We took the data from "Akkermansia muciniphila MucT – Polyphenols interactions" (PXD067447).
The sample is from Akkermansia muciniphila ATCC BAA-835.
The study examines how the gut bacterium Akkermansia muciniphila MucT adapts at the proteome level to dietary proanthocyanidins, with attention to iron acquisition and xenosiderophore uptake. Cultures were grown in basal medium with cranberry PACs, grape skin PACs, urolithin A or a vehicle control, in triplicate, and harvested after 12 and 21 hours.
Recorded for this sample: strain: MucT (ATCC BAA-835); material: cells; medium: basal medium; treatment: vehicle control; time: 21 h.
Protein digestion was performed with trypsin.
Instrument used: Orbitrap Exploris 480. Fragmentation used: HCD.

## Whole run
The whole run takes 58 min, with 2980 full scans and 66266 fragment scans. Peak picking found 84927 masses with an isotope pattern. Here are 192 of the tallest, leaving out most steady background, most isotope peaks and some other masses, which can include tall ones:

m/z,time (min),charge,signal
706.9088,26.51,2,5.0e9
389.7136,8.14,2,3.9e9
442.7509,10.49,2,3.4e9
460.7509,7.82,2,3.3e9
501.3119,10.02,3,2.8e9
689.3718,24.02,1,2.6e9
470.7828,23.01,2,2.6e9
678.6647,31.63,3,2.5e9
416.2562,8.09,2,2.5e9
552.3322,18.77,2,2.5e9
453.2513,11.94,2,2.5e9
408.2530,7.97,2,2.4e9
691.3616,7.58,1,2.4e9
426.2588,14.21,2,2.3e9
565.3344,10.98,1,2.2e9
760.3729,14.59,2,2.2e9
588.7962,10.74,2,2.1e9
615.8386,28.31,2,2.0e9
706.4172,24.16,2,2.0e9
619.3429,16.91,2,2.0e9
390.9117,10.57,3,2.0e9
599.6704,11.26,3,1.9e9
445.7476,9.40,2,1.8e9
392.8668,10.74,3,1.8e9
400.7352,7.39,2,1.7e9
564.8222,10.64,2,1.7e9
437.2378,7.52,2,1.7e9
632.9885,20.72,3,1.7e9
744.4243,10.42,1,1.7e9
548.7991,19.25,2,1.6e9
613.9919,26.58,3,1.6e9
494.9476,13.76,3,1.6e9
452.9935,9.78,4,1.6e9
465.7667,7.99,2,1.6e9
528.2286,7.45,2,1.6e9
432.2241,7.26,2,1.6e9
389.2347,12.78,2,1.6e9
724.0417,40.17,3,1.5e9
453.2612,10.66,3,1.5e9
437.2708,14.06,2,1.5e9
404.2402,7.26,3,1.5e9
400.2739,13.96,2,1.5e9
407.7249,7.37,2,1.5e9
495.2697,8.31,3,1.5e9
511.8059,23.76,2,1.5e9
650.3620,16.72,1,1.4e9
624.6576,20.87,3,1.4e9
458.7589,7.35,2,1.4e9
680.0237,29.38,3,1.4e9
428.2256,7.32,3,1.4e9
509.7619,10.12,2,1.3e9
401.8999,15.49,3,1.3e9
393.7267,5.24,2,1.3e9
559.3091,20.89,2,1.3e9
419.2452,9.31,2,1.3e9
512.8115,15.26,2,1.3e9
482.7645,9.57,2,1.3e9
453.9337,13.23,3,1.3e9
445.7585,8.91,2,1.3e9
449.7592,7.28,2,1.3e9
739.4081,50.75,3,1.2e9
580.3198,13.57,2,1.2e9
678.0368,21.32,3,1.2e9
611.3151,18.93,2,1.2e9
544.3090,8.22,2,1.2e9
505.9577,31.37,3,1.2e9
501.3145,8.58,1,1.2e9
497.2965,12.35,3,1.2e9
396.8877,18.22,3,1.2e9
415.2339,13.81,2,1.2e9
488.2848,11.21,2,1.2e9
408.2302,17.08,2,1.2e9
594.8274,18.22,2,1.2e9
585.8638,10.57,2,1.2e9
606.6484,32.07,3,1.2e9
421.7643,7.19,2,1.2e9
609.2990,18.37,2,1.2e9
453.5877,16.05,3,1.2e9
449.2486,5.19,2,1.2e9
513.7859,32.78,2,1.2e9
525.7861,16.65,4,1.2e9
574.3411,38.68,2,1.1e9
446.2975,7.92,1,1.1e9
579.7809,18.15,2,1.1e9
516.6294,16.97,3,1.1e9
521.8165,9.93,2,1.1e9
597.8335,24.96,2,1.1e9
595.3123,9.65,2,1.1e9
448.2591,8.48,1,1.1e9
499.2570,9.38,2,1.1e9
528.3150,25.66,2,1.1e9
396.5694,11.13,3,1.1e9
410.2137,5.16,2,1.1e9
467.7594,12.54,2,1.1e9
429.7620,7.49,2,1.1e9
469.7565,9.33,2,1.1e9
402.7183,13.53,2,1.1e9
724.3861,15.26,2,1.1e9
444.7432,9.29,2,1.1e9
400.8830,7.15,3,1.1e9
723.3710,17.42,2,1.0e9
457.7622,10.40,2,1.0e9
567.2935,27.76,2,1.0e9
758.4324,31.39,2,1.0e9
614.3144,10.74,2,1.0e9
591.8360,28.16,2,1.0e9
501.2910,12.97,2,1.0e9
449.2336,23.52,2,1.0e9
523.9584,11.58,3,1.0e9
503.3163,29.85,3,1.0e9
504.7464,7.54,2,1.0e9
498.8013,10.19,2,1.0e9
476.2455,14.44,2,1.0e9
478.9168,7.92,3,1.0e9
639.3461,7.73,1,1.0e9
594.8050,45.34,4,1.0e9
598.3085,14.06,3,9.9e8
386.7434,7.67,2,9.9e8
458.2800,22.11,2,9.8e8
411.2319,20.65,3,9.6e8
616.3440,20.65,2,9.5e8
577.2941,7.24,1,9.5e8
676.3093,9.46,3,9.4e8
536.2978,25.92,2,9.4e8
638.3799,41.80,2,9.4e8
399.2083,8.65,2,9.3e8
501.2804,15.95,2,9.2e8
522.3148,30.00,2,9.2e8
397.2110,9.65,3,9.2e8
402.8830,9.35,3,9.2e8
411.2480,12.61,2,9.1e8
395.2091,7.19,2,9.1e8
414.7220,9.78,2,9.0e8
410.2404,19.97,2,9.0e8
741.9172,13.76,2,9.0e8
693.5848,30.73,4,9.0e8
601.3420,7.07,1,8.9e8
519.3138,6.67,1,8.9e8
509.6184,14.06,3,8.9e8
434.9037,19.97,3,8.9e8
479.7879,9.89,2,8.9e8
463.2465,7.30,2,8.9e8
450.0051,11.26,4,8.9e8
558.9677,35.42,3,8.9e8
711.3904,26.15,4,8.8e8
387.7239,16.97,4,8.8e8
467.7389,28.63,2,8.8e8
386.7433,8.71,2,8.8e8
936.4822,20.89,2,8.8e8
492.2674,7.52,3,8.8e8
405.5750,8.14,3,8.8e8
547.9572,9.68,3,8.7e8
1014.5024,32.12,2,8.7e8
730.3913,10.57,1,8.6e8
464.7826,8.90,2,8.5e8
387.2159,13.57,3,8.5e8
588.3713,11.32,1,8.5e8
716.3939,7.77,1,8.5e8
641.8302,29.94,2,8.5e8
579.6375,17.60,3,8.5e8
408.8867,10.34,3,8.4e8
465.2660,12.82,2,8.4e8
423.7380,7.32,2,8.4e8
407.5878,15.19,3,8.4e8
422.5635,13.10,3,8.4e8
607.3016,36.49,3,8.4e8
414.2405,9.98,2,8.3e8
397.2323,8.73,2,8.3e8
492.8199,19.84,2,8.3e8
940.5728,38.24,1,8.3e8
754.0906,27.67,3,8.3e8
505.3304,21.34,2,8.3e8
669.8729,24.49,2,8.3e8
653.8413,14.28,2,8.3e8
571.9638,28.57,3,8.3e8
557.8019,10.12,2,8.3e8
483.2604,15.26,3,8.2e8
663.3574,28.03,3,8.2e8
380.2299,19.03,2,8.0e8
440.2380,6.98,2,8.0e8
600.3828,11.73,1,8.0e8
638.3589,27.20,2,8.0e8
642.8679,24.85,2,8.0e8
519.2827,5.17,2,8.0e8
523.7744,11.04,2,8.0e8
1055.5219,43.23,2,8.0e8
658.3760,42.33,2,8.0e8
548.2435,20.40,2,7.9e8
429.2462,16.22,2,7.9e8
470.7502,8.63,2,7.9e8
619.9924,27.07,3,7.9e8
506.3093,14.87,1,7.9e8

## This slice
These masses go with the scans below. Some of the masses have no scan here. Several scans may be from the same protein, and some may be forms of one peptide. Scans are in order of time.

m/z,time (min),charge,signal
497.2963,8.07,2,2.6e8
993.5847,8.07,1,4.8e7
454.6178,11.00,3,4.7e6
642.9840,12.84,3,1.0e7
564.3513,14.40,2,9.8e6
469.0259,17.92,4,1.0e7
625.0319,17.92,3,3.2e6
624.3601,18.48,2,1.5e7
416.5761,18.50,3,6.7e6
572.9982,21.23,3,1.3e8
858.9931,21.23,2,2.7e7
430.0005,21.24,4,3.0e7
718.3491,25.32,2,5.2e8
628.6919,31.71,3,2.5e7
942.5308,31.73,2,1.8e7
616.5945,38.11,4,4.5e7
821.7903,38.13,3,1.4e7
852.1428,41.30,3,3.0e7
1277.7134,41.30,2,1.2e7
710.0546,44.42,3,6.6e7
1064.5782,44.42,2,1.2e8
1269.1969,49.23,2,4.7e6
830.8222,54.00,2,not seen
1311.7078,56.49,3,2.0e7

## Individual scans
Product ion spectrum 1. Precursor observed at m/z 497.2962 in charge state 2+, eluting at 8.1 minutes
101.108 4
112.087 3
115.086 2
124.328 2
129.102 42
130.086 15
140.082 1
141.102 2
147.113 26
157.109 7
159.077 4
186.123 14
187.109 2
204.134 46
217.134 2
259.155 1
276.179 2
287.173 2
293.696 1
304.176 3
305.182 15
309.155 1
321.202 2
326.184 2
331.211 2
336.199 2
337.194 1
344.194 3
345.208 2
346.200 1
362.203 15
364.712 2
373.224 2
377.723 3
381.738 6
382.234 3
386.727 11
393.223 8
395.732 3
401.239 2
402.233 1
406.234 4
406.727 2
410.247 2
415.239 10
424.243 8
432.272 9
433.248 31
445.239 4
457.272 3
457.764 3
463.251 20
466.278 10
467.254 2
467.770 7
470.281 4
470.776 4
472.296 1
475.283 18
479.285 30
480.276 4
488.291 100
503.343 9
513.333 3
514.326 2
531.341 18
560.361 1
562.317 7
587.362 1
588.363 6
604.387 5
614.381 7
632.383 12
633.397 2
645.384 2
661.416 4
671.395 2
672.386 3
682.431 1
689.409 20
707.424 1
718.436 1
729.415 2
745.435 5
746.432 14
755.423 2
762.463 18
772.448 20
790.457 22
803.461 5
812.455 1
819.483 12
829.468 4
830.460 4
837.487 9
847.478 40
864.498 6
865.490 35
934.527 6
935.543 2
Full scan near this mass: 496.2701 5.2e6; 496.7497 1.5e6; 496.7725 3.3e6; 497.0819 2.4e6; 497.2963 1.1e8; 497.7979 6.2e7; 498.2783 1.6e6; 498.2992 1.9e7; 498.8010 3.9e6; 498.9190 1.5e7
Putative peptide: RFKVTGTGK
Estimated confidence: 0.99
Other contenders: none
Peak labels:
* 101.108 = immonium K
* 112.087 = immonium R-NH3
* 129.102 = y1-H2O
* 130.086 = y1-NH3
* 147.113 = y1
* 159.077 = internal-TG
* 186.123 = y2-H2O
* 187.109 = y2-NH3
* 204.134 = y2
* 276.179 = a2
* 287.173 = y3-H2O
* 304.176 = b2
* 305.182 = y3
* 336.199 = b6-H2O++
* 337.194 = y7-NH3++
* 344.194 = y4-H2O
* 345.208 = b6++
* 362.203 = y4
* 386.727 = b7-H2O++
* 395.732 = b7++
* 424.243 = b8++
* 432.272 = b3
* 445.239 = y5-H2O
* 463.251 = y5
* 488.291 = precursor-H2O++
* 503.343 = a4
* 513.333 = b4-H2O
* 531.341 = b4
* 562.317 = y6
* 614.381 = b5-H2O
* 632.383 = b5
* 661.416 = a6
* 671.395 = b6-H2O
* 672.386 = b6-NH3
* 689.409 = b6
* 762.463 = a7
* 772.448 = b7-H2O
* 790.457 = b7
* 819.483 = a8
* 829.468 = b8-H2O
* 837.487 = y8
* 847.478 = b8

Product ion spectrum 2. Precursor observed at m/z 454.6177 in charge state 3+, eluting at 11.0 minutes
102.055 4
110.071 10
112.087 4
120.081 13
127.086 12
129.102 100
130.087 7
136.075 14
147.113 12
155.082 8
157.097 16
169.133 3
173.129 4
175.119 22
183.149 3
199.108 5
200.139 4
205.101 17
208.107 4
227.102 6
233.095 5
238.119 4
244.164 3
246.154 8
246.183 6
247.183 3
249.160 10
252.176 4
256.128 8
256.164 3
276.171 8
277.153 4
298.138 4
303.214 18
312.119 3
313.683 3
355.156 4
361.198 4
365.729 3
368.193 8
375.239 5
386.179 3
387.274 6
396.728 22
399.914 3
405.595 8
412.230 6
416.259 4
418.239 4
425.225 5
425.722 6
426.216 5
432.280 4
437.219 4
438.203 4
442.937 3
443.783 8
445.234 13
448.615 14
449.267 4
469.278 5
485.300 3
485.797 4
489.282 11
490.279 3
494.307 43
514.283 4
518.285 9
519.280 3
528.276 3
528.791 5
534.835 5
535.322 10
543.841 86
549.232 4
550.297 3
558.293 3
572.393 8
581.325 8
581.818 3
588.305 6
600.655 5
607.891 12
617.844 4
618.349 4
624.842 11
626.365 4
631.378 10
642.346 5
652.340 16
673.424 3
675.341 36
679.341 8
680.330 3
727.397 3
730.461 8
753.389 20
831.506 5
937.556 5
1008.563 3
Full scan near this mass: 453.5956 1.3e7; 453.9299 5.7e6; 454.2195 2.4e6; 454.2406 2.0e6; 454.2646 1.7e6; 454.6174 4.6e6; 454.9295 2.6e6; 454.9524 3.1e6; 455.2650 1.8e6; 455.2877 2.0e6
Putative peptide: not identified

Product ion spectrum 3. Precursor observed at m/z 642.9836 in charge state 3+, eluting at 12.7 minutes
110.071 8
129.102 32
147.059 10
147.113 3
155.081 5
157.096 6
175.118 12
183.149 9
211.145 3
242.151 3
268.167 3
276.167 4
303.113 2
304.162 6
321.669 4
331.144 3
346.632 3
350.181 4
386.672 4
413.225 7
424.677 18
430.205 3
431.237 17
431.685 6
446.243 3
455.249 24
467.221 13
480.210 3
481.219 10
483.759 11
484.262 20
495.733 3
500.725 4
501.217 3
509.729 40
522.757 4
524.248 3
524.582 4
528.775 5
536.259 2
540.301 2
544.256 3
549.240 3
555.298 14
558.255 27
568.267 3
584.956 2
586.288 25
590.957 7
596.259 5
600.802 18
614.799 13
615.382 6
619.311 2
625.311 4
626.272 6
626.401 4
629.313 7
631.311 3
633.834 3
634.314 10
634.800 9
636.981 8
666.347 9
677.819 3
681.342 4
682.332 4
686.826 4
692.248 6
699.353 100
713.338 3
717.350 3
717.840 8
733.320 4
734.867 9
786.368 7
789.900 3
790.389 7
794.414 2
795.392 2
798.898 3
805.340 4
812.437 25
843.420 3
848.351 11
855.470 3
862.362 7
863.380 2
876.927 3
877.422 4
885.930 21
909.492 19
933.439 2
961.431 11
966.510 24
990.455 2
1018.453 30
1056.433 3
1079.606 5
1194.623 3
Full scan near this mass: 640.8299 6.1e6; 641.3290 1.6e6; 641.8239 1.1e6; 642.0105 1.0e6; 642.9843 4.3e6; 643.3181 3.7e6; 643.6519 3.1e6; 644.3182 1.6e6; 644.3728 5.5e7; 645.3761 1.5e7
Putative peptide: unidentified

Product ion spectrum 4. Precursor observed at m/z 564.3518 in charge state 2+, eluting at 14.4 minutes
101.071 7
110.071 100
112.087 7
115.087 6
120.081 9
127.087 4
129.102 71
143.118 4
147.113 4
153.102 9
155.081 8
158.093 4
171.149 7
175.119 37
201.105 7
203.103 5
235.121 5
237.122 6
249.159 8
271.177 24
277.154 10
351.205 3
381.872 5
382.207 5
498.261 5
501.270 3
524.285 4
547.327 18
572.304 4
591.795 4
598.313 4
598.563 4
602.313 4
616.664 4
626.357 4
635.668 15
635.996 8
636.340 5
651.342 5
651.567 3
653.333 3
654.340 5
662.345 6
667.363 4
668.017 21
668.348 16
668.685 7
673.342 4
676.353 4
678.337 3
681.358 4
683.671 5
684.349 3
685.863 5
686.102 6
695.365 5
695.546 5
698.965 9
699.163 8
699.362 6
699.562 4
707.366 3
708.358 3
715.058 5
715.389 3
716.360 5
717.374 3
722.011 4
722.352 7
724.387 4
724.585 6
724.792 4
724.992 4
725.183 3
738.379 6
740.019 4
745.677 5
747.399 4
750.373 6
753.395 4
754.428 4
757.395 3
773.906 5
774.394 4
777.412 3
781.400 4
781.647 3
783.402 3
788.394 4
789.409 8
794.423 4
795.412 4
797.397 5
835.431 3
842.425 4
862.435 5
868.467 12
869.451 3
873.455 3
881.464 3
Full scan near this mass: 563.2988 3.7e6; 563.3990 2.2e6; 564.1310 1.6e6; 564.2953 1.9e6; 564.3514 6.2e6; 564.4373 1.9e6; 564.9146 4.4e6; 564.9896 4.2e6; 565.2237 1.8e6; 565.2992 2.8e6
Putative peptide: none found

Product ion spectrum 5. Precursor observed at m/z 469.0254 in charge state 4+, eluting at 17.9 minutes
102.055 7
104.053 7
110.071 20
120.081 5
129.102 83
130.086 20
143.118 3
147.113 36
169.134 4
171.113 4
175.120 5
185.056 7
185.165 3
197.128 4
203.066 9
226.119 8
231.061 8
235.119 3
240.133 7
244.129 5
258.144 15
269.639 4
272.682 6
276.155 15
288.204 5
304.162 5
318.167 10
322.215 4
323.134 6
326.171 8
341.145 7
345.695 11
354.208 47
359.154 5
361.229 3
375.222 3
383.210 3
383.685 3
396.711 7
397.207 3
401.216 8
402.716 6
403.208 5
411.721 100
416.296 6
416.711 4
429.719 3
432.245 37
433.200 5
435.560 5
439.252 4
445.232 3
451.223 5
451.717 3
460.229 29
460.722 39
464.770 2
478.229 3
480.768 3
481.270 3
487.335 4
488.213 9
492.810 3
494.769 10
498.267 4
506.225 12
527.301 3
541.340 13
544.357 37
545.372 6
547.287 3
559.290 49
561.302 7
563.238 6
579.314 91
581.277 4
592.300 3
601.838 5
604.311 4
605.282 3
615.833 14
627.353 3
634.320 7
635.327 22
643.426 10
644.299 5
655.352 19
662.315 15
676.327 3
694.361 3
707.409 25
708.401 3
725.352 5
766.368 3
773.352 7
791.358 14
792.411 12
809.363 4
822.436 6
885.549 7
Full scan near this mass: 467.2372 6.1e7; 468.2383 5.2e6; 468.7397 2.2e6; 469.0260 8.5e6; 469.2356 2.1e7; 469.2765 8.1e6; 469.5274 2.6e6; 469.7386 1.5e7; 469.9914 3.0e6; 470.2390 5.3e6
Putative peptide: REALGQHPVEIVGAKIR
Estimated confidence: 0.99
Other contenders: none
Peak labels:
* 102.055 = immonium E
* 110.071 = immonium H
* 175.120 = y1
* 272.682 = y5++
* 288.204 = y2
* 322.215 = y6++
* 326.171 = internal-PVE
* 361.229 = y10+++
* 396.711 = b7++
* 416.296 = y3
* 439.252 = internal-PVEI
* 445.232 = b8++
* 464.770 = precursor-NH3++++
* 487.335 = y4
* 492.810 = y9++
* 494.769 = b9++
* 541.340 = y10++
* 544.357 = y5
* 559.290 = b10++
* 615.833 = b11++
* 627.353 = a6
* 643.426 = y6
* 655.352 = b6
* 792.411 = b7
* 885.549 = y8

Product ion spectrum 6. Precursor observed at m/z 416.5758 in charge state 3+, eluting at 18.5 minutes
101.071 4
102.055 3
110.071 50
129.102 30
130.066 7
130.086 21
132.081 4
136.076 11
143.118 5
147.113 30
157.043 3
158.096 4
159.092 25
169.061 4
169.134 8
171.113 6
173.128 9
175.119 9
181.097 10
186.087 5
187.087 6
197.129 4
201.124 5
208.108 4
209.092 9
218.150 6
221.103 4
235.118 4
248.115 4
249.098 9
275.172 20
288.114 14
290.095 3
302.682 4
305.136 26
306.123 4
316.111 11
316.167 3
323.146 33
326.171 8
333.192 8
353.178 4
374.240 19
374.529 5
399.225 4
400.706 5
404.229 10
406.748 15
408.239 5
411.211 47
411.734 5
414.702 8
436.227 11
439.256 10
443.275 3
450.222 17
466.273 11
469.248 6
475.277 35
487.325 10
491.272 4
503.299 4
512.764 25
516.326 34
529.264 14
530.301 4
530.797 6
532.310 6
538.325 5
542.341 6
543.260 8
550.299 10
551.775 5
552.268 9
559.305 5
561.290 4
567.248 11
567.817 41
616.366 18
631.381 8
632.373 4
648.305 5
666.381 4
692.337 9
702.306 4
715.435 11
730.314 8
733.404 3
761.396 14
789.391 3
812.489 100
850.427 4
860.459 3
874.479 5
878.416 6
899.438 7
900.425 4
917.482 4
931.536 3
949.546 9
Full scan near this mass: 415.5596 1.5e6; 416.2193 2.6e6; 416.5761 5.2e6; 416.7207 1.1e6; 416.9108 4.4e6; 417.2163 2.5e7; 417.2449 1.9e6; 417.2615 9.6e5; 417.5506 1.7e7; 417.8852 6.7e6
Putative peptide: LGQHPVEIVGAK
Estimated confidence: 0.99
Other contenders: none
Peak labels:
* 101.071 = immonium Q
* 102.055 = immonium E
* 110.071 = immonium H
* 129.102 = y1-H2O
* 130.086 = y1-NH3
* 143.118 = a2
* 147.113 = y1
* 169.134 = internal-PV-CO
* 171.113 = b2
* 186.087 = internal-GQ
* 197.129 = internal-PV
* 201.124 = y2-NH3
* 218.150 = y2
* 235.118 = internal-HP
* 275.172 = y3
* 323.146 = internal-GQH
* 326.171 = internal-PVE
* 374.240 = y4
* 399.225 = internal-EIVG
* 406.748 = y8++
* 436.227 = b4
* 439.256 = internal-PVEI
* 466.273 = y9-H2O++
* 475.277 = y9++
* 487.325 = y5
* 530.301 = y10-H2O++
* 530.797 = y10-NH3++
* 538.325 = internal-PVEIV
* 559.305 = y11-NH3++
* 567.817 = y11++
* 616.366 = y6
* 715.435 = y7
* 733.404 = a7
* 761.396 = b7
* 812.489 = y8
* 874.479 = b8
* 931.536 = y9-H2O
* 949.546 = y9

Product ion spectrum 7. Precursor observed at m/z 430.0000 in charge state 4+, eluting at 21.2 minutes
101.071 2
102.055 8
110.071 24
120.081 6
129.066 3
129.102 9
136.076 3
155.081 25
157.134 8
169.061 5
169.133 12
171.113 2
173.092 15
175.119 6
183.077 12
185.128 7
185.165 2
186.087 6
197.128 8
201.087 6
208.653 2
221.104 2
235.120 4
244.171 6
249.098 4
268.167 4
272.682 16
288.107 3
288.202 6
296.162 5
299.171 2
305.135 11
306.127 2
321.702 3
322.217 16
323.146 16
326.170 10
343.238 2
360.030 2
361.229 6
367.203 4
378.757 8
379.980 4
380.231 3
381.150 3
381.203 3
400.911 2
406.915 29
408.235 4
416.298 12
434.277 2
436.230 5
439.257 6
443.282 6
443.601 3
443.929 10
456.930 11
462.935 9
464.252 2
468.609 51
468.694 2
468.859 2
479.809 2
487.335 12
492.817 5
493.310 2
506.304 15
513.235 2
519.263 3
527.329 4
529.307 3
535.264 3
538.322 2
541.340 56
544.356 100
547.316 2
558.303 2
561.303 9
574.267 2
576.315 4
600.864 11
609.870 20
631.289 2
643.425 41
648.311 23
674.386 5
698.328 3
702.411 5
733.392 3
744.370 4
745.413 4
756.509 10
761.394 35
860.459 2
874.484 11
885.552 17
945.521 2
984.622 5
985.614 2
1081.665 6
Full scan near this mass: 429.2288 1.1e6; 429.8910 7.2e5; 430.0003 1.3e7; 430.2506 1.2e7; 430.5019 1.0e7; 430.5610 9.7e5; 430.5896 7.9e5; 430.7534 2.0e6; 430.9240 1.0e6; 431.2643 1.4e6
Compared with scan 5, the neutral mass is about 156.10 Da lighter. Recurring here: that scan's y5, y5++, y6, y6++, y8, y9++, y10++ and y10+++.
Putative peptide: EALGQHPVEIVGAKIR
Estimated confidence: 0.99
Other contenders: none
Peak labels:
* 101.071 = immonium Q
* 102.055 = a1
* 110.071 = immonium H
* 129.066 = internal-GA
* 157.134 = internal-AL-CO
* 169.133 = internal-PV-CO
* 171.113 = internal-LG
* 173.092 = a2
* 175.119 = y1
* 183.077 = b2-H2O
* 185.128 = internal-AL
* 186.087 = internal-GQ
* 197.128 = internal-PV
* 201.087 = b2
* 208.653 = y3++
* 235.120 = internal-HP
* 244.171 = y4++
* 272.682 = y5++
* 288.202 = y2
* 296.162 = b3-H2O
* 299.171 = internal-LGQ
* 322.217 = y6++
* 323.146 = internal-GQH
* 326.170 = internal-PVE
* 361.229 = y10+++
* 378.757 = y7++
* 379.980 = y14++++
* 380.231 = y14++++ isotope
* 406.915 = y11+++
* 416.298 = y3
* 434.277 = y8-H2O++
* 436.230 = internal-LGQH
* 439.257 = internal-PVEI
* 443.282 = y8++
* 468.609 = y13+++
* 487.335 = y4
* 492.817 = y9++
* 506.304 = y14+++
* 527.329 = y5-NH3
* 538.322 = internal-PVEIV
* 541.340 = y10++
* 544.356 = y5
* 600.864 = y11-H2O++
* 609.870 = y11++
* 643.425 = y6
* 702.411 = y13++
* 756.509 = y7
* 885.552 = y8
* 984.622 = y9
* 1081.665 = y10

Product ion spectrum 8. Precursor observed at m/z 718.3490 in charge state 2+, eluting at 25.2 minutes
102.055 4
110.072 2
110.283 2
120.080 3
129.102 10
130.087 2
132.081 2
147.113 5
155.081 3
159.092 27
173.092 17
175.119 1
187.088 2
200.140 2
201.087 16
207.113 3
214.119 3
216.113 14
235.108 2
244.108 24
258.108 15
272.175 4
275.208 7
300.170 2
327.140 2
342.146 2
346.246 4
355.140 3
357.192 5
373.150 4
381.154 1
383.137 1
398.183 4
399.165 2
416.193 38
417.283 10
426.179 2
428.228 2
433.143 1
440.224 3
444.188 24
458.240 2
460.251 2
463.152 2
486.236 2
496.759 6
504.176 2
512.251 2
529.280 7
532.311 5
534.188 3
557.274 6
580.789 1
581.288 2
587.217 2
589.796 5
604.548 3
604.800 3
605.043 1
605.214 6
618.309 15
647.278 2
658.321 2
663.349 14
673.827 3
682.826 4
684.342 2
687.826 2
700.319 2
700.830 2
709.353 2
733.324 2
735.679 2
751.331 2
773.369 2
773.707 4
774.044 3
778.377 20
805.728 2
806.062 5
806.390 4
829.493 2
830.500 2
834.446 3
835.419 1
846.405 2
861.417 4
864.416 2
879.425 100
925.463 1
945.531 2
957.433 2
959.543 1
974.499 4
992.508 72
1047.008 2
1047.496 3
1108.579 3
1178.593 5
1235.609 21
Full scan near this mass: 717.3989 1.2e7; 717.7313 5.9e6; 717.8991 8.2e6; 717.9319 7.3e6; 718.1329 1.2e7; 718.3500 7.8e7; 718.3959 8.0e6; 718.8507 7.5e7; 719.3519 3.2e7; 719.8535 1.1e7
Putative peptide: no reliable match

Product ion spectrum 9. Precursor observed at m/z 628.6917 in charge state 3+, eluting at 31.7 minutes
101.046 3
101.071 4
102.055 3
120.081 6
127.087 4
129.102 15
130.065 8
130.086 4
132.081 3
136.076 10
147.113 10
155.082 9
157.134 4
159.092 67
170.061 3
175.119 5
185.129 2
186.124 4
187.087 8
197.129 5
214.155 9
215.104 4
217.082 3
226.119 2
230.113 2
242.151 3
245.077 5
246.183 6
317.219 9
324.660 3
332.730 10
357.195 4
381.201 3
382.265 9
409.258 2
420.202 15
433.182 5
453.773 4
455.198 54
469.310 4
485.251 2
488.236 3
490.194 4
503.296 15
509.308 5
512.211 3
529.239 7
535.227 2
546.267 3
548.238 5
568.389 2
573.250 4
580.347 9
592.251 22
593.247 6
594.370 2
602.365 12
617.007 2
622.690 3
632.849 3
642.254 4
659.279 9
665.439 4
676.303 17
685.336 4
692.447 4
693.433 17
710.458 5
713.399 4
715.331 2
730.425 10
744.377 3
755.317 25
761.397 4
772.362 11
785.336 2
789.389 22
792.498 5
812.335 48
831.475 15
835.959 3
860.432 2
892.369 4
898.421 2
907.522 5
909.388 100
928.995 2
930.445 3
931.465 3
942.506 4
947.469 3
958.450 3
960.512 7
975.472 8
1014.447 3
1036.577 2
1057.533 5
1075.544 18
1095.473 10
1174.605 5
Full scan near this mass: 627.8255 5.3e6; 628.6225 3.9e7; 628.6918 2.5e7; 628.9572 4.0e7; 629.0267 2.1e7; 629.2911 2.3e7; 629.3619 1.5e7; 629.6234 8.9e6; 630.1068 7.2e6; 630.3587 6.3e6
Putative peptide: QLGKVALVDETQVWAVK
Estimated confidence: 0.99
Other contenders: none
Peak labels:
* 101.071 = a1
* 102.055 = immonium E
* 129.102 = y1-H2O
* 130.086 = y1-NH3
* 147.113 = y1
* 159.092 = immonium W
* 214.155 = a2
* 242.151 = b2
* 246.183 = y2
* 317.219 = y3
* 357.195 = internal-VWA
* 409.258 = b4-H2O
* 453.773 = b9-H2O++
* 485.251 = internal-QVWA
* 503.296 = y4
* 509.308 = b5-NH3
* 580.347 = b6-NH3
* 602.365 = y5
* 622.690 = precursor-H2O+++
* 632.849 = b12-H2O++
* 692.447 = b7-H2O
* 693.433 = b7-NH3
* 710.458 = b7
* 713.399 = y6-NH3
* 730.425 = y6
* 792.498 = b8-NH3
* 831.475 = y7
* 907.522 = b9-NH3
* 942.506 = y8-H2O
* 960.512 = y8
* 1036.577 = b10-NH3
* 1057.533 = y9-H2O
* 1075.544 = y9
* 1174.605 = y10
Probable second peptide in the scan: DKNGNFIWPGYGDNMR, charge 3, m/z 628.62; its peaks: y1 175.119, y3 420.202, b5 529.239, y4 535.227, y5 592.251, b6 676.303, y6 755.317, b7 789.389, y7 812.335, y8 909.388, b8 975.472, y9 1095.473

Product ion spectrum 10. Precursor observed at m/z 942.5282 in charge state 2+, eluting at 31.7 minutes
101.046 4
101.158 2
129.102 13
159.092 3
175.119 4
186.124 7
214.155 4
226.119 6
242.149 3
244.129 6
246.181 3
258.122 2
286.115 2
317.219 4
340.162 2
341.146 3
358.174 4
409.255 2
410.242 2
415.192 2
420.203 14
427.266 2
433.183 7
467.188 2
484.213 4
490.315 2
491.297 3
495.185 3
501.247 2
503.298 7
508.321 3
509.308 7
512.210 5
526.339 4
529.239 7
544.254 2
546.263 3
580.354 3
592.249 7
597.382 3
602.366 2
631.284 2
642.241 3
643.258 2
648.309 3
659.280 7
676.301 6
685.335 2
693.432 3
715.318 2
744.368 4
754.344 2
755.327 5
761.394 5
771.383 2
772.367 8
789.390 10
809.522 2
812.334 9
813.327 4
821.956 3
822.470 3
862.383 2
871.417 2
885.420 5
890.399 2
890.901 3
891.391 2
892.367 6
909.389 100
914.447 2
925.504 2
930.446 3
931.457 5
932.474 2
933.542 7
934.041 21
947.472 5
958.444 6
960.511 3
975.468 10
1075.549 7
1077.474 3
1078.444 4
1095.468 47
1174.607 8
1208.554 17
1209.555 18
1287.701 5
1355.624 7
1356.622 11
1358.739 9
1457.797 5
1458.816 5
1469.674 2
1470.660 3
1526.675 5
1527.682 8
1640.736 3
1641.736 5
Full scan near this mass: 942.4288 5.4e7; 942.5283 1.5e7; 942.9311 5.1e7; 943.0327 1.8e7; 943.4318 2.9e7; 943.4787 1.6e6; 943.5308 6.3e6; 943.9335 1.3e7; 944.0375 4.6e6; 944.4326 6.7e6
The same neutral mass as scan 9, in a different charge state and at about the same time. The peaks in common include that scan's b2, y2, y3, y4, y5, y8, y9 and y10.
Putative peptide: QLGKVALVDETQVWAVK
Estimated confidence: 0.90
Other contenders: none
Peak labels:
* 129.102 = y1-H2O
* 159.092 = immonium W
* 214.155 = a2
* 242.149 = b2
* 246.181 = y2
* 317.219 = y3
* 409.255 = b4-H2O
* 410.242 = b4-NH3
* 427.266 = b4
* 503.298 = y4
* 508.321 = b5-H2O
* 509.308 = b5-NH3
* 526.339 = b5
* 580.354 = b6-NH3
* 597.382 = b6
* 602.366 = y5
* 693.432 = b7-NH3
* 809.522 = b8
* 821.956 = y15++
* 933.542 = precursor-H2O++
* 960.511 = y8
* 1075.549 = y9
* 1174.607 = y10
* 1287.701 = y11
* 1358.739 = y12
* 1457.797 = y13
Probable second peptide in the scan: DKNGNFIWPGYGDNMR, charge 2, m/z 942.43; its peaks: y1 175.119, b2 244.129, b3 358.174, b4 415.192, y3 420.203, b5 529.239, y5 592.249, b6 676.301, b7 789.390, y7 812.334, y8 909.389, b8 975.468, y9 1095.468, y10 1208.554, y11 1355.624, y13 1526.675, y14 1640.736

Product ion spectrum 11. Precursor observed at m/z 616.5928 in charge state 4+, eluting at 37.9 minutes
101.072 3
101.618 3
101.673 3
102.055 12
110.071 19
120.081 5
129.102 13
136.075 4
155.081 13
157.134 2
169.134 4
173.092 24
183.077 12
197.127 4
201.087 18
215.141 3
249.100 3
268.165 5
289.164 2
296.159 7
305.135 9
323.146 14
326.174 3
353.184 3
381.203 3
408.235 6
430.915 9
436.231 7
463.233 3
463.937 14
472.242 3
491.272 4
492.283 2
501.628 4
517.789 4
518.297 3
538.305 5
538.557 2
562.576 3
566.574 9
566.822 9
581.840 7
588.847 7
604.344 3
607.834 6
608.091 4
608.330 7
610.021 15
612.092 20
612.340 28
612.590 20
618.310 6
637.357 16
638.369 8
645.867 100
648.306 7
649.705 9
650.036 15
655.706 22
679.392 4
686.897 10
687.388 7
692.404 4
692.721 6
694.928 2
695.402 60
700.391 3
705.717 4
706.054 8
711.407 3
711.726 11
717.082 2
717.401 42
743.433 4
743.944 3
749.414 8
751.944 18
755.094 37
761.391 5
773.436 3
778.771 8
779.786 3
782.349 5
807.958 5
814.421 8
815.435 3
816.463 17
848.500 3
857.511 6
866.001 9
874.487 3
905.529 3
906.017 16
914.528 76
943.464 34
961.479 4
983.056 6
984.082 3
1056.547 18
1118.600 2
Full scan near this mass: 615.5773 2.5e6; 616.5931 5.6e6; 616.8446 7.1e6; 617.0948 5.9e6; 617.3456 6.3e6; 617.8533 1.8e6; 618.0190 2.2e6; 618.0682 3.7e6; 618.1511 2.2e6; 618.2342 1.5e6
Relative to scan 7, this peptide measures about 746.37 Da heavier. Shared peaks include that scan's b2. Moved by the same mass, divided by the ion's charge: that scan's y3++ to 581.840 (y9++ here), y5++ to 645.867 (y11++ here), y6++ to 695.402 (y12++ here), y7++ to 751.944 (y13++ here), y8++ to 816.463 (y14++ here).
Putative peptide: EALGQHPVEIVGAKIRSLFERN
Estimated confidence: 0.99
Other contenders: none
Peak labels:
* 101.072 = immonium Q
* 102.055 = a1
* 110.071 = immonium H
* 120.081 = immonium F
* 169.134 = internal-PV-CO
* 173.092 = a2
* 183.077 = b2-H2O
* 197.127 = internal-PV
* 201.087 = b2
* 289.164 = y2
* 296.159 = b3-H2O
* 323.146 = internal-GQH
* 326.174 = internal-PVE
* 353.184 = b4-H2O
* 430.915 = y11+++
* 436.231 = internal-LGQH
* 463.233 = internal-HPVE
* 463.937 = y12+++
* 501.628 = y13+++
* 517.789 = y8++
* 538.305 = y19++++
* 538.557 = y19++++ isotope
* 566.574 = y20++++
* 566.822 = y20++++ isotope
* 581.840 = y9++
* 610.021 = y16+++
* 612.092 = precursor-H2O++++
* 612.340 = precursor-NH3++++
* 612.590 = precursor-NH3++++ isotope
* 637.357 = y11-NH3++
* 645.867 = y11++
* 655.706 = y17+++
* 686.897 = y12-NH3++
* 695.402 = y12++
* 717.401 = y19+++
* 743.433 = y13-NH3++
* 751.944 = y13++
* 755.094 = y20+++
* 778.771 = y21+++
* 807.958 = y14-NH3++
* 814.421 = b8-H2O
* 816.463 = y14++
* 866.001 = y15++
* 905.529 = y16-H2O++
* 906.017 = y16-NH3++
* 914.528 = y16++
* 943.464 = b9-H2O
* 961.479 = b9
* 983.056 = y17++
* 1056.547 = b10-H2O

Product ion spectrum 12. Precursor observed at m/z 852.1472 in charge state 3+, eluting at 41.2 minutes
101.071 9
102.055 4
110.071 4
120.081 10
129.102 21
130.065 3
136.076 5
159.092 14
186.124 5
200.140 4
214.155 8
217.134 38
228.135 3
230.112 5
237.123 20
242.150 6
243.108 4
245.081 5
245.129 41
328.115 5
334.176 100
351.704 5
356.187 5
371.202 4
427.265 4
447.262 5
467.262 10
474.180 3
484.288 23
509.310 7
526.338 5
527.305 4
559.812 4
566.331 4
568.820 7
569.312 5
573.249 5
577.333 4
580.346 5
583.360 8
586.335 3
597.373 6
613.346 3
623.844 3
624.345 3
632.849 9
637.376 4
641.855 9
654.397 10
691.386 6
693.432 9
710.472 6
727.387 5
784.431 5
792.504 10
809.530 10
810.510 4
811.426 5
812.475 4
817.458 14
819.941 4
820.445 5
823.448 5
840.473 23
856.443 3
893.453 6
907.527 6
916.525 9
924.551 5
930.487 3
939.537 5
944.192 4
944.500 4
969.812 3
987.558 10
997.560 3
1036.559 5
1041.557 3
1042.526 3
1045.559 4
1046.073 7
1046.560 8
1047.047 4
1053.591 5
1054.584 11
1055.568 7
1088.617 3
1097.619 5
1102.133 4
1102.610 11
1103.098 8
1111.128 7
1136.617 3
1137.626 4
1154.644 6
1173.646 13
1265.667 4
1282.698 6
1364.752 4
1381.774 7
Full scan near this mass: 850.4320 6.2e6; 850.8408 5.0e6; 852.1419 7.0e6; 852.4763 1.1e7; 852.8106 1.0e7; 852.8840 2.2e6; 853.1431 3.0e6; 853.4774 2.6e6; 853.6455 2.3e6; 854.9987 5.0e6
Compared with scan 10, the neutral mass is about 670.38 Da heavier. Recurring here: that scan's b2, b4, b5, b6 and b8.
Putative peptide: QLGKVALVDETQVWAVKQNLPFA
Estimated confidence: 0.90
Other contenders: none
Peak labels:
* 101.071 = a1
* 102.055 = immonium E
* 120.081 = immonium F
* 159.092 = immonium W
* 186.124 = internal-GK
* 200.140 = internal-QV-CO
* 214.155 = a2
* 217.134 = internal-PF-CO
* 228.135 = internal-QV
* 230.112 = internal-TQ
* 237.123 = y2
* 242.150 = b2
* 243.108 = internal-QN
* 245.129 = internal-PF
* 334.176 = y3
* 371.202 = internal-KQN
* 427.265 = b4
* 447.262 = y4
* 474.180 = internal-DETQ
* 484.288 = internal-KQNL
* 509.310 = b5-NH3
* 526.338 = b5
* 527.305 = b10++
* 568.820 = b11-H2O++
* 569.312 = b11-NH3++
* 580.346 = b6-NH3
* 597.373 = b6
* 632.849 = b12-H2O++
* 641.855 = b12++
* 691.386 = b13++
* 693.432 = b7-NH3
* 784.431 = b14++
* 792.504 = b8-NH3
* 809.530 = b8
* 811.426 = b15-NH3++
* 817.458 = y7
* 819.941 = b15++
* 820.445 = b15++ isotope
* 907.527 = b9-NH3
* 916.525 = y8
* 924.551 = b9
* 987.558 = y9
* 997.560 = b18++
* 1036.559 = b10-NH3
* 1045.559 = b19-H2O++
* 1046.073 = b19-NH3++
* 1053.591 = b10
* 1054.584 = b19++
* 1055.568 = y19-H2O++
* 1102.133 = b20-H2O++
* 1102.610 = b20-NH3++
* 1111.128 = b20++
* 1136.617 = b11-H2O
* 1137.626 = b11-NH3
* 1154.644 = b11
* 1173.646 = y10
* 1265.667 = b12-NH3
* 1282.698 = b12
* 1364.752 = b13-NH3
* 1381.774 = b13

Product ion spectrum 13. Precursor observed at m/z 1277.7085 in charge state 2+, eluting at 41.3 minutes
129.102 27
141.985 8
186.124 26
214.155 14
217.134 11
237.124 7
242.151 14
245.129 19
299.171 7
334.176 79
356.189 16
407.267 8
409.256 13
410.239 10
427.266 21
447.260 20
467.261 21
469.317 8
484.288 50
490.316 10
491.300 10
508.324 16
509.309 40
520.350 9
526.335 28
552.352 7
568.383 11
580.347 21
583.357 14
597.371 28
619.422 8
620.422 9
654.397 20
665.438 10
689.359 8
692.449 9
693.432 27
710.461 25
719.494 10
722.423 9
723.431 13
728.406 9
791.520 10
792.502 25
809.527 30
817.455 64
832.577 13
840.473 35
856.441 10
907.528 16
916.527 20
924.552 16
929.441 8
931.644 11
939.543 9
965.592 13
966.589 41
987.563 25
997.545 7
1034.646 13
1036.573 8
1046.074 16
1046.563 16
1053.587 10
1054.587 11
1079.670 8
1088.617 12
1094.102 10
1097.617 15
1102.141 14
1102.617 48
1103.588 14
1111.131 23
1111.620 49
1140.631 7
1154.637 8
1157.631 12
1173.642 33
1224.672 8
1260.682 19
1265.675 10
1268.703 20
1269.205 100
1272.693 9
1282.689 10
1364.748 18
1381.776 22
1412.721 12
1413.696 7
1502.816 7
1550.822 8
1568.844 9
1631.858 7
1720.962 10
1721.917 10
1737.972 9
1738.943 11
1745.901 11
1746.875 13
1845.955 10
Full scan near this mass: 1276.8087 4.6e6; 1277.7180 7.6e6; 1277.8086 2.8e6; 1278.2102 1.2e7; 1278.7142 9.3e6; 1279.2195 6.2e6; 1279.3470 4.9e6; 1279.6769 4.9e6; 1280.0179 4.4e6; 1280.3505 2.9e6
The same neutral mass as scan 12, at another charge and at about the same time. Recurring here: scan 12's b20++, y2, y3, y4, y7, y8, y9 and y10.
Putative peptide: QLGKVALVDETQVWAVKQNLPFA
Estimated confidence: 0.99
Other contenders: none
Peak labels:
* 186.124 = internal-GK
* 214.155 = a2
* 217.134 = internal-PF-CO
* 237.124 = y2
* 242.151 = b2
* 245.129 = internal-PF
* 299.171 = b3
* 334.176 = y3
* 409.256 = b4-H2O
* 410.239 = b4-NH3
* 427.266 = b4
* 447.260 = y4
* 484.288 = internal-KQNL
* 508.324 = b5-H2O
* 509.309 = b5-NH3
* 526.335 = b5
* 580.347 = b6-NH3
* 597.371 = b6
* 689.359 = y6
* 692.449 = b7-H2O
* 693.432 = b7-NH3
* 710.461 = b7
* 791.520 = b8-H2O
* 792.502 = b8-NH3
* 809.527 = b8
* 817.455 = y7
* 907.528 = b9-NH3
* 916.527 = y8
* 924.552 = b9
* 987.563 = y9
* 997.545 = b18++
* 1036.573 = b10-NH3
* 1046.074 = b19-NH3++
* 1053.587 = b10
* 1054.587 = b19++
* 1102.617 = b20-NH3++
* 1111.131 = b20++
* 1154.637 = b11
* 1173.642 = y10
* 1224.672 = b22-NH3++
* 1265.675 = b12-NH3
* 1268.703 = precursor-H2O++
* 1269.205 = precursor-NH3++
* 1272.693 = y11
* 1282.689 = b12
* 1364.748 = b13-NH3
* 1381.776 = b13
* 1550.822 = b14-NH3
* 1737.972 = b16
* 1745.901 = y15

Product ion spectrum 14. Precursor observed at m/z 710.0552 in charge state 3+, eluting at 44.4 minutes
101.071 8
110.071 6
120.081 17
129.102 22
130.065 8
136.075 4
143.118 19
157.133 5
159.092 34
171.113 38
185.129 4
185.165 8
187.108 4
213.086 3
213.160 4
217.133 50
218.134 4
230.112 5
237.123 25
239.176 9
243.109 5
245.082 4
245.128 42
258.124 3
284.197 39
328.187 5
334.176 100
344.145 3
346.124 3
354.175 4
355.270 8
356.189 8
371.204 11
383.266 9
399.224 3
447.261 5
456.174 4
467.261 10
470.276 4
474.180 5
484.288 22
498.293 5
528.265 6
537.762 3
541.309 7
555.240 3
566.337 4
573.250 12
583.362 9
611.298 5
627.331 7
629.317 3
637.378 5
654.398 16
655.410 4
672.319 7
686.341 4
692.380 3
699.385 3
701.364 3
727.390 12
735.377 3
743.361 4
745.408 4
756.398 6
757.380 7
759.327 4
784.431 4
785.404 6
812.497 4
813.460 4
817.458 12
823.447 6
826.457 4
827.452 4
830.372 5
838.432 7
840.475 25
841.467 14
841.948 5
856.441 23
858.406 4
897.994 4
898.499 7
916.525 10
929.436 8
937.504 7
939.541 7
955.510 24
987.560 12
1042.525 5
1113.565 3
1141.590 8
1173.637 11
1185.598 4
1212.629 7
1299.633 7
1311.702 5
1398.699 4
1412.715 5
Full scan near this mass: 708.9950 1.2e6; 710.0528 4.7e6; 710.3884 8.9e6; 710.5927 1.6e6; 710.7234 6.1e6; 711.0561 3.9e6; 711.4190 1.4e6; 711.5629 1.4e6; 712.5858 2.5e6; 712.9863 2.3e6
Compared with scan 13, the neutral mass is about 426.26 Da lighter. Shared peaks include scan 13's y2, y3, y4, y7, y8, y9 and y10. Shifted by that mass: that scan's b6 to 171.113 (b2 here), b7 to 284.197 (b3 here), b8 to 383.266 (b4 here), b9 to 498.293 (b5 here), b10 to 627.331 (b6 here).
Putative peptide: VALVDETQVWAVKQNLPFA
Estimated confidence: 0.99
Other contenders: none
Peak labels:
* 101.071 = immonium Q
* 120.081 = immonium F
* 143.118 = a2
* 157.133 = internal-AL-CO
* 159.092 = immonium W
* 171.113 = b2
* 185.129 = internal-AL
* 185.165 = internal-LV-CO
* 213.160 = internal-LV
* 217.133 = internal-PF-CO
* 230.112 = internal-TQ
* 237.123 = y2
* 243.109 = internal-QN
* 245.128 = internal-PF
* 258.124 = internal-WA
* 284.197 = b3
* 328.187 = internal-LVD
* 334.176 = y3
* 344.145 = internal-VDE
* 346.124 = internal-DET
* 355.270 = a4
* 371.204 = internal-KQN
* 383.266 = b4
* 399.224 = internal-ALVD
* 447.261 = y4
* 470.276 = internal-VKQN
* 474.180 = internal-DETQ
* 484.288 = internal-KQNL
* 498.293 = b5
* 627.331 = b6
* 692.380 = y12-NH3++
* 784.431 = b14++
* 817.458 = y7
* 838.432 = b8-H2O
* 856.441 = b8
* 897.994 = b16++
* 898.499 = b16++ isotope
* 916.525 = y8
* 937.504 = b9-H2O
* 955.510 = b9
* 987.560 = y9
* 1141.590 = b10
* 1173.637 = y10
* 1212.629 = b11
* 1311.702 = b12

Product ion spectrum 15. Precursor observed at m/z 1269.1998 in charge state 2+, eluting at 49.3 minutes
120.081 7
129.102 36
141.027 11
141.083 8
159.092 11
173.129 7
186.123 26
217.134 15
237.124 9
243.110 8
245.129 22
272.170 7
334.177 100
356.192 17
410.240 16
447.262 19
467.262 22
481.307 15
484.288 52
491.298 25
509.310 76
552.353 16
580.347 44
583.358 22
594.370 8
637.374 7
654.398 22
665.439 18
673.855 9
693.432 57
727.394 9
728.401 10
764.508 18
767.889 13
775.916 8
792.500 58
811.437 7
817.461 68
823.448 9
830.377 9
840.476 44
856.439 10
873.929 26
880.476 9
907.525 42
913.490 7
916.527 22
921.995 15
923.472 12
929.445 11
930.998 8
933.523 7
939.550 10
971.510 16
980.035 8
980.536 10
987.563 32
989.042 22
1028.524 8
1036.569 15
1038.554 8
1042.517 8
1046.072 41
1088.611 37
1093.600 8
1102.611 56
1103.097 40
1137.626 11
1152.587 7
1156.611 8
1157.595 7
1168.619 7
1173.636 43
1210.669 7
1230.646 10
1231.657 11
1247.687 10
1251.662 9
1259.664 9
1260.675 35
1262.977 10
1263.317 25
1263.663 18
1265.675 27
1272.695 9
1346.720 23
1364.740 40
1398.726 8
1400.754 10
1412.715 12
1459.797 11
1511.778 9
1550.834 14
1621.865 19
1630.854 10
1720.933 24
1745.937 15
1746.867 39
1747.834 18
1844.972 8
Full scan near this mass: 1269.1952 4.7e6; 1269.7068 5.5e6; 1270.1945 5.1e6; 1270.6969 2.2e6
Against scan 13, the neutral mass is about 17.02 Da lighter. The peaks in common include that scan's y2, y3, y4, y7, y8, y9 and y10. Shifted by that mass: scan 13's b4 to 410.240, b5 to 509.310, b6 to 580.347, b7 to 693.432, b8 to 792.500.
Putative peptide: (-17.03)-QLGKVALVDETQVWAVKQNLPFA
Estimated confidence: 0.99
Other contenders: none
Peak labels:
* 120.081 = immonium F
* 159.092 = immonium W
* 186.123 = internal-GK
* 217.134 = internal-PF-CO
* 237.124 = y2
* 243.110 = internal-QN
* 245.129 = internal-PF
* 334.177 = y3
* 356.192 = internal-QNL
* 410.240 = b4
* 447.262 = y4
* 484.288 = internal-KQNL
* 491.298 = b5-H2O
* 509.310 = b5
* 552.353 = a6
* 580.347 = b6
* 665.439 = a7
* 693.432 = b7
* 764.508 = a8
* 775.916 = b14++
* 792.500 = b8
* 811.437 = b15++
* 817.461 = y7
* 907.525 = b9
* 916.527 = y8
* 980.035 = b18-H2O++
* 980.536 = b18-NH3++
* 987.563 = y9
* 989.042 = b18++
* 1036.569 = b10
* 1046.072 = b19++
* 1093.600 = b20-H2O++
* 1102.611 = b20++
* 1137.626 = b11
* 1156.611 = y10-NH3
* 1173.636 = y10
* 1260.675 = precursor-NH3++
* 1265.675 = b12
* 1346.720 = b13-H2O
* 1364.740 = b13
* 1550.834 = b14
* 1621.865 = b15
* 1630.854 = y14
* 1720.933 = b16
* 1844.972 = y16

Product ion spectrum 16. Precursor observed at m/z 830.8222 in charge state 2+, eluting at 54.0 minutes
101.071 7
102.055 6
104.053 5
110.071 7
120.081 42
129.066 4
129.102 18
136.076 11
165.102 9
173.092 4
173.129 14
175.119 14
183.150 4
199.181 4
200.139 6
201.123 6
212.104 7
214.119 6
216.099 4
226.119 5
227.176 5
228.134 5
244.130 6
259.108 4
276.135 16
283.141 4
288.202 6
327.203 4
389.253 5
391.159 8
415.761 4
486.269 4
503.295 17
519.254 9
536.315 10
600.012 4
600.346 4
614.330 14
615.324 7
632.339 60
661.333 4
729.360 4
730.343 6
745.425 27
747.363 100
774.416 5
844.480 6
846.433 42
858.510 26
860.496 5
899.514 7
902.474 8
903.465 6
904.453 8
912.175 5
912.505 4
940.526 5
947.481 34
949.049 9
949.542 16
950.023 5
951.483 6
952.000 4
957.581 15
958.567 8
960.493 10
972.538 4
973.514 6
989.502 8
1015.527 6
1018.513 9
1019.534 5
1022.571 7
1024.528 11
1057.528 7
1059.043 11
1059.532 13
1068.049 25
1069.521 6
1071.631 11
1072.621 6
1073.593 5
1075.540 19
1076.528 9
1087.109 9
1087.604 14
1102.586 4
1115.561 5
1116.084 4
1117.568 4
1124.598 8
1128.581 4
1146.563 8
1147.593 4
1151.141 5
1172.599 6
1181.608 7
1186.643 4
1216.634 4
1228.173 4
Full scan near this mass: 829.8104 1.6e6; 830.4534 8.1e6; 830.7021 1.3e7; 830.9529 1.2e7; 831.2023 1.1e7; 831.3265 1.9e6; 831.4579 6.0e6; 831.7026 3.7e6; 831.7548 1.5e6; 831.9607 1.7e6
Putative peptide: no confident match
Several fragments fit a peptide of similar m/z: FQDKILIVNLSQLERVFEAGATVDENTLR, charge 4, m/z 830.45; its peaks: y1 175.119, b2 276.135, y2 288.202, y3 389.253, b3 391.159, y4 503.295, b4 519.254, b5 632.339, b6 745.425, y6 747.363, y7 846.433, b7 858.510, y8 947.481, b8 957.581, y9 1018.513, y10 1075.540

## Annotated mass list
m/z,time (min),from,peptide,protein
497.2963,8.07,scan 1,RFKVTGTGK,rpmI
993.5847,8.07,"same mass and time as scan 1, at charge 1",RFKVTGTGK,rpmI
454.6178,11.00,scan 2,unassigned,-
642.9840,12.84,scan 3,unassigned,-
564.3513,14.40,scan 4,unassigned,-
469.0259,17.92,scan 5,REALGQHPVEIVGAKIR,ilvC
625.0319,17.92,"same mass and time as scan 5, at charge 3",REALGQHPVEIVGAKIR,ilvC
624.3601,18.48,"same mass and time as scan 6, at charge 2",LGQHPVEIVGAK,ilvC
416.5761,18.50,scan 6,LGQHPVEIVGAK,ilvC
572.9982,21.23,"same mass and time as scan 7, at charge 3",EALGQHPVEIVGAKIR,ilvC
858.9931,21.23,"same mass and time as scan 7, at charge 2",EALGQHPVEIVGAKIR,ilvC
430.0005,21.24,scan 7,EALGQHPVEIVGAKIR,ilvC
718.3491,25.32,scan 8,unassigned,-
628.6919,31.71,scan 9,QLGKVALVDETQVWAVK,rpmI
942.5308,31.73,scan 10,QLGKVALVDETQVWAVK,rpmI
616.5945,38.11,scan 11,EALGQHPVEIVGAKIRSLFERN,ilvC
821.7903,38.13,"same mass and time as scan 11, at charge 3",EALGQHPVEIVGAKIRSLFERN,ilvC
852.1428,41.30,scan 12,QLGKVALVDETQVWAVKQNLPFA,rpmI
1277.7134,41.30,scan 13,QLGKVALVDETQVWAVKQNLPFA,rpmI
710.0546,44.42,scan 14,VALVDETQVWAVKQNLPFA,rpmI
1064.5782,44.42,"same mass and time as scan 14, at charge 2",VALVDETQVWAVKQNLPFA,rpmI
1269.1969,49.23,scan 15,(-17.03)-QLGKVALVDETQVWAVKQNLPFA,rpmI
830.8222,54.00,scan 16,unassigned,-
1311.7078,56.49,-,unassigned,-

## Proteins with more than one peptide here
- Scans 1, 9, 10, 12, 13, 14 and 15: 4 peptides of Large ribosomal subunit protein bL35 (rpmI, B2ULJ0). These scans cover residues 17-25 and 47-69 of its 69 residues.
- Scans 5, 6, 7 and 11: 4 peptides of Ketol-acid reductoisomerase (NADP(+)) (ilvC, B2URB8). These scans cover residues 304-326 of its 326 residues.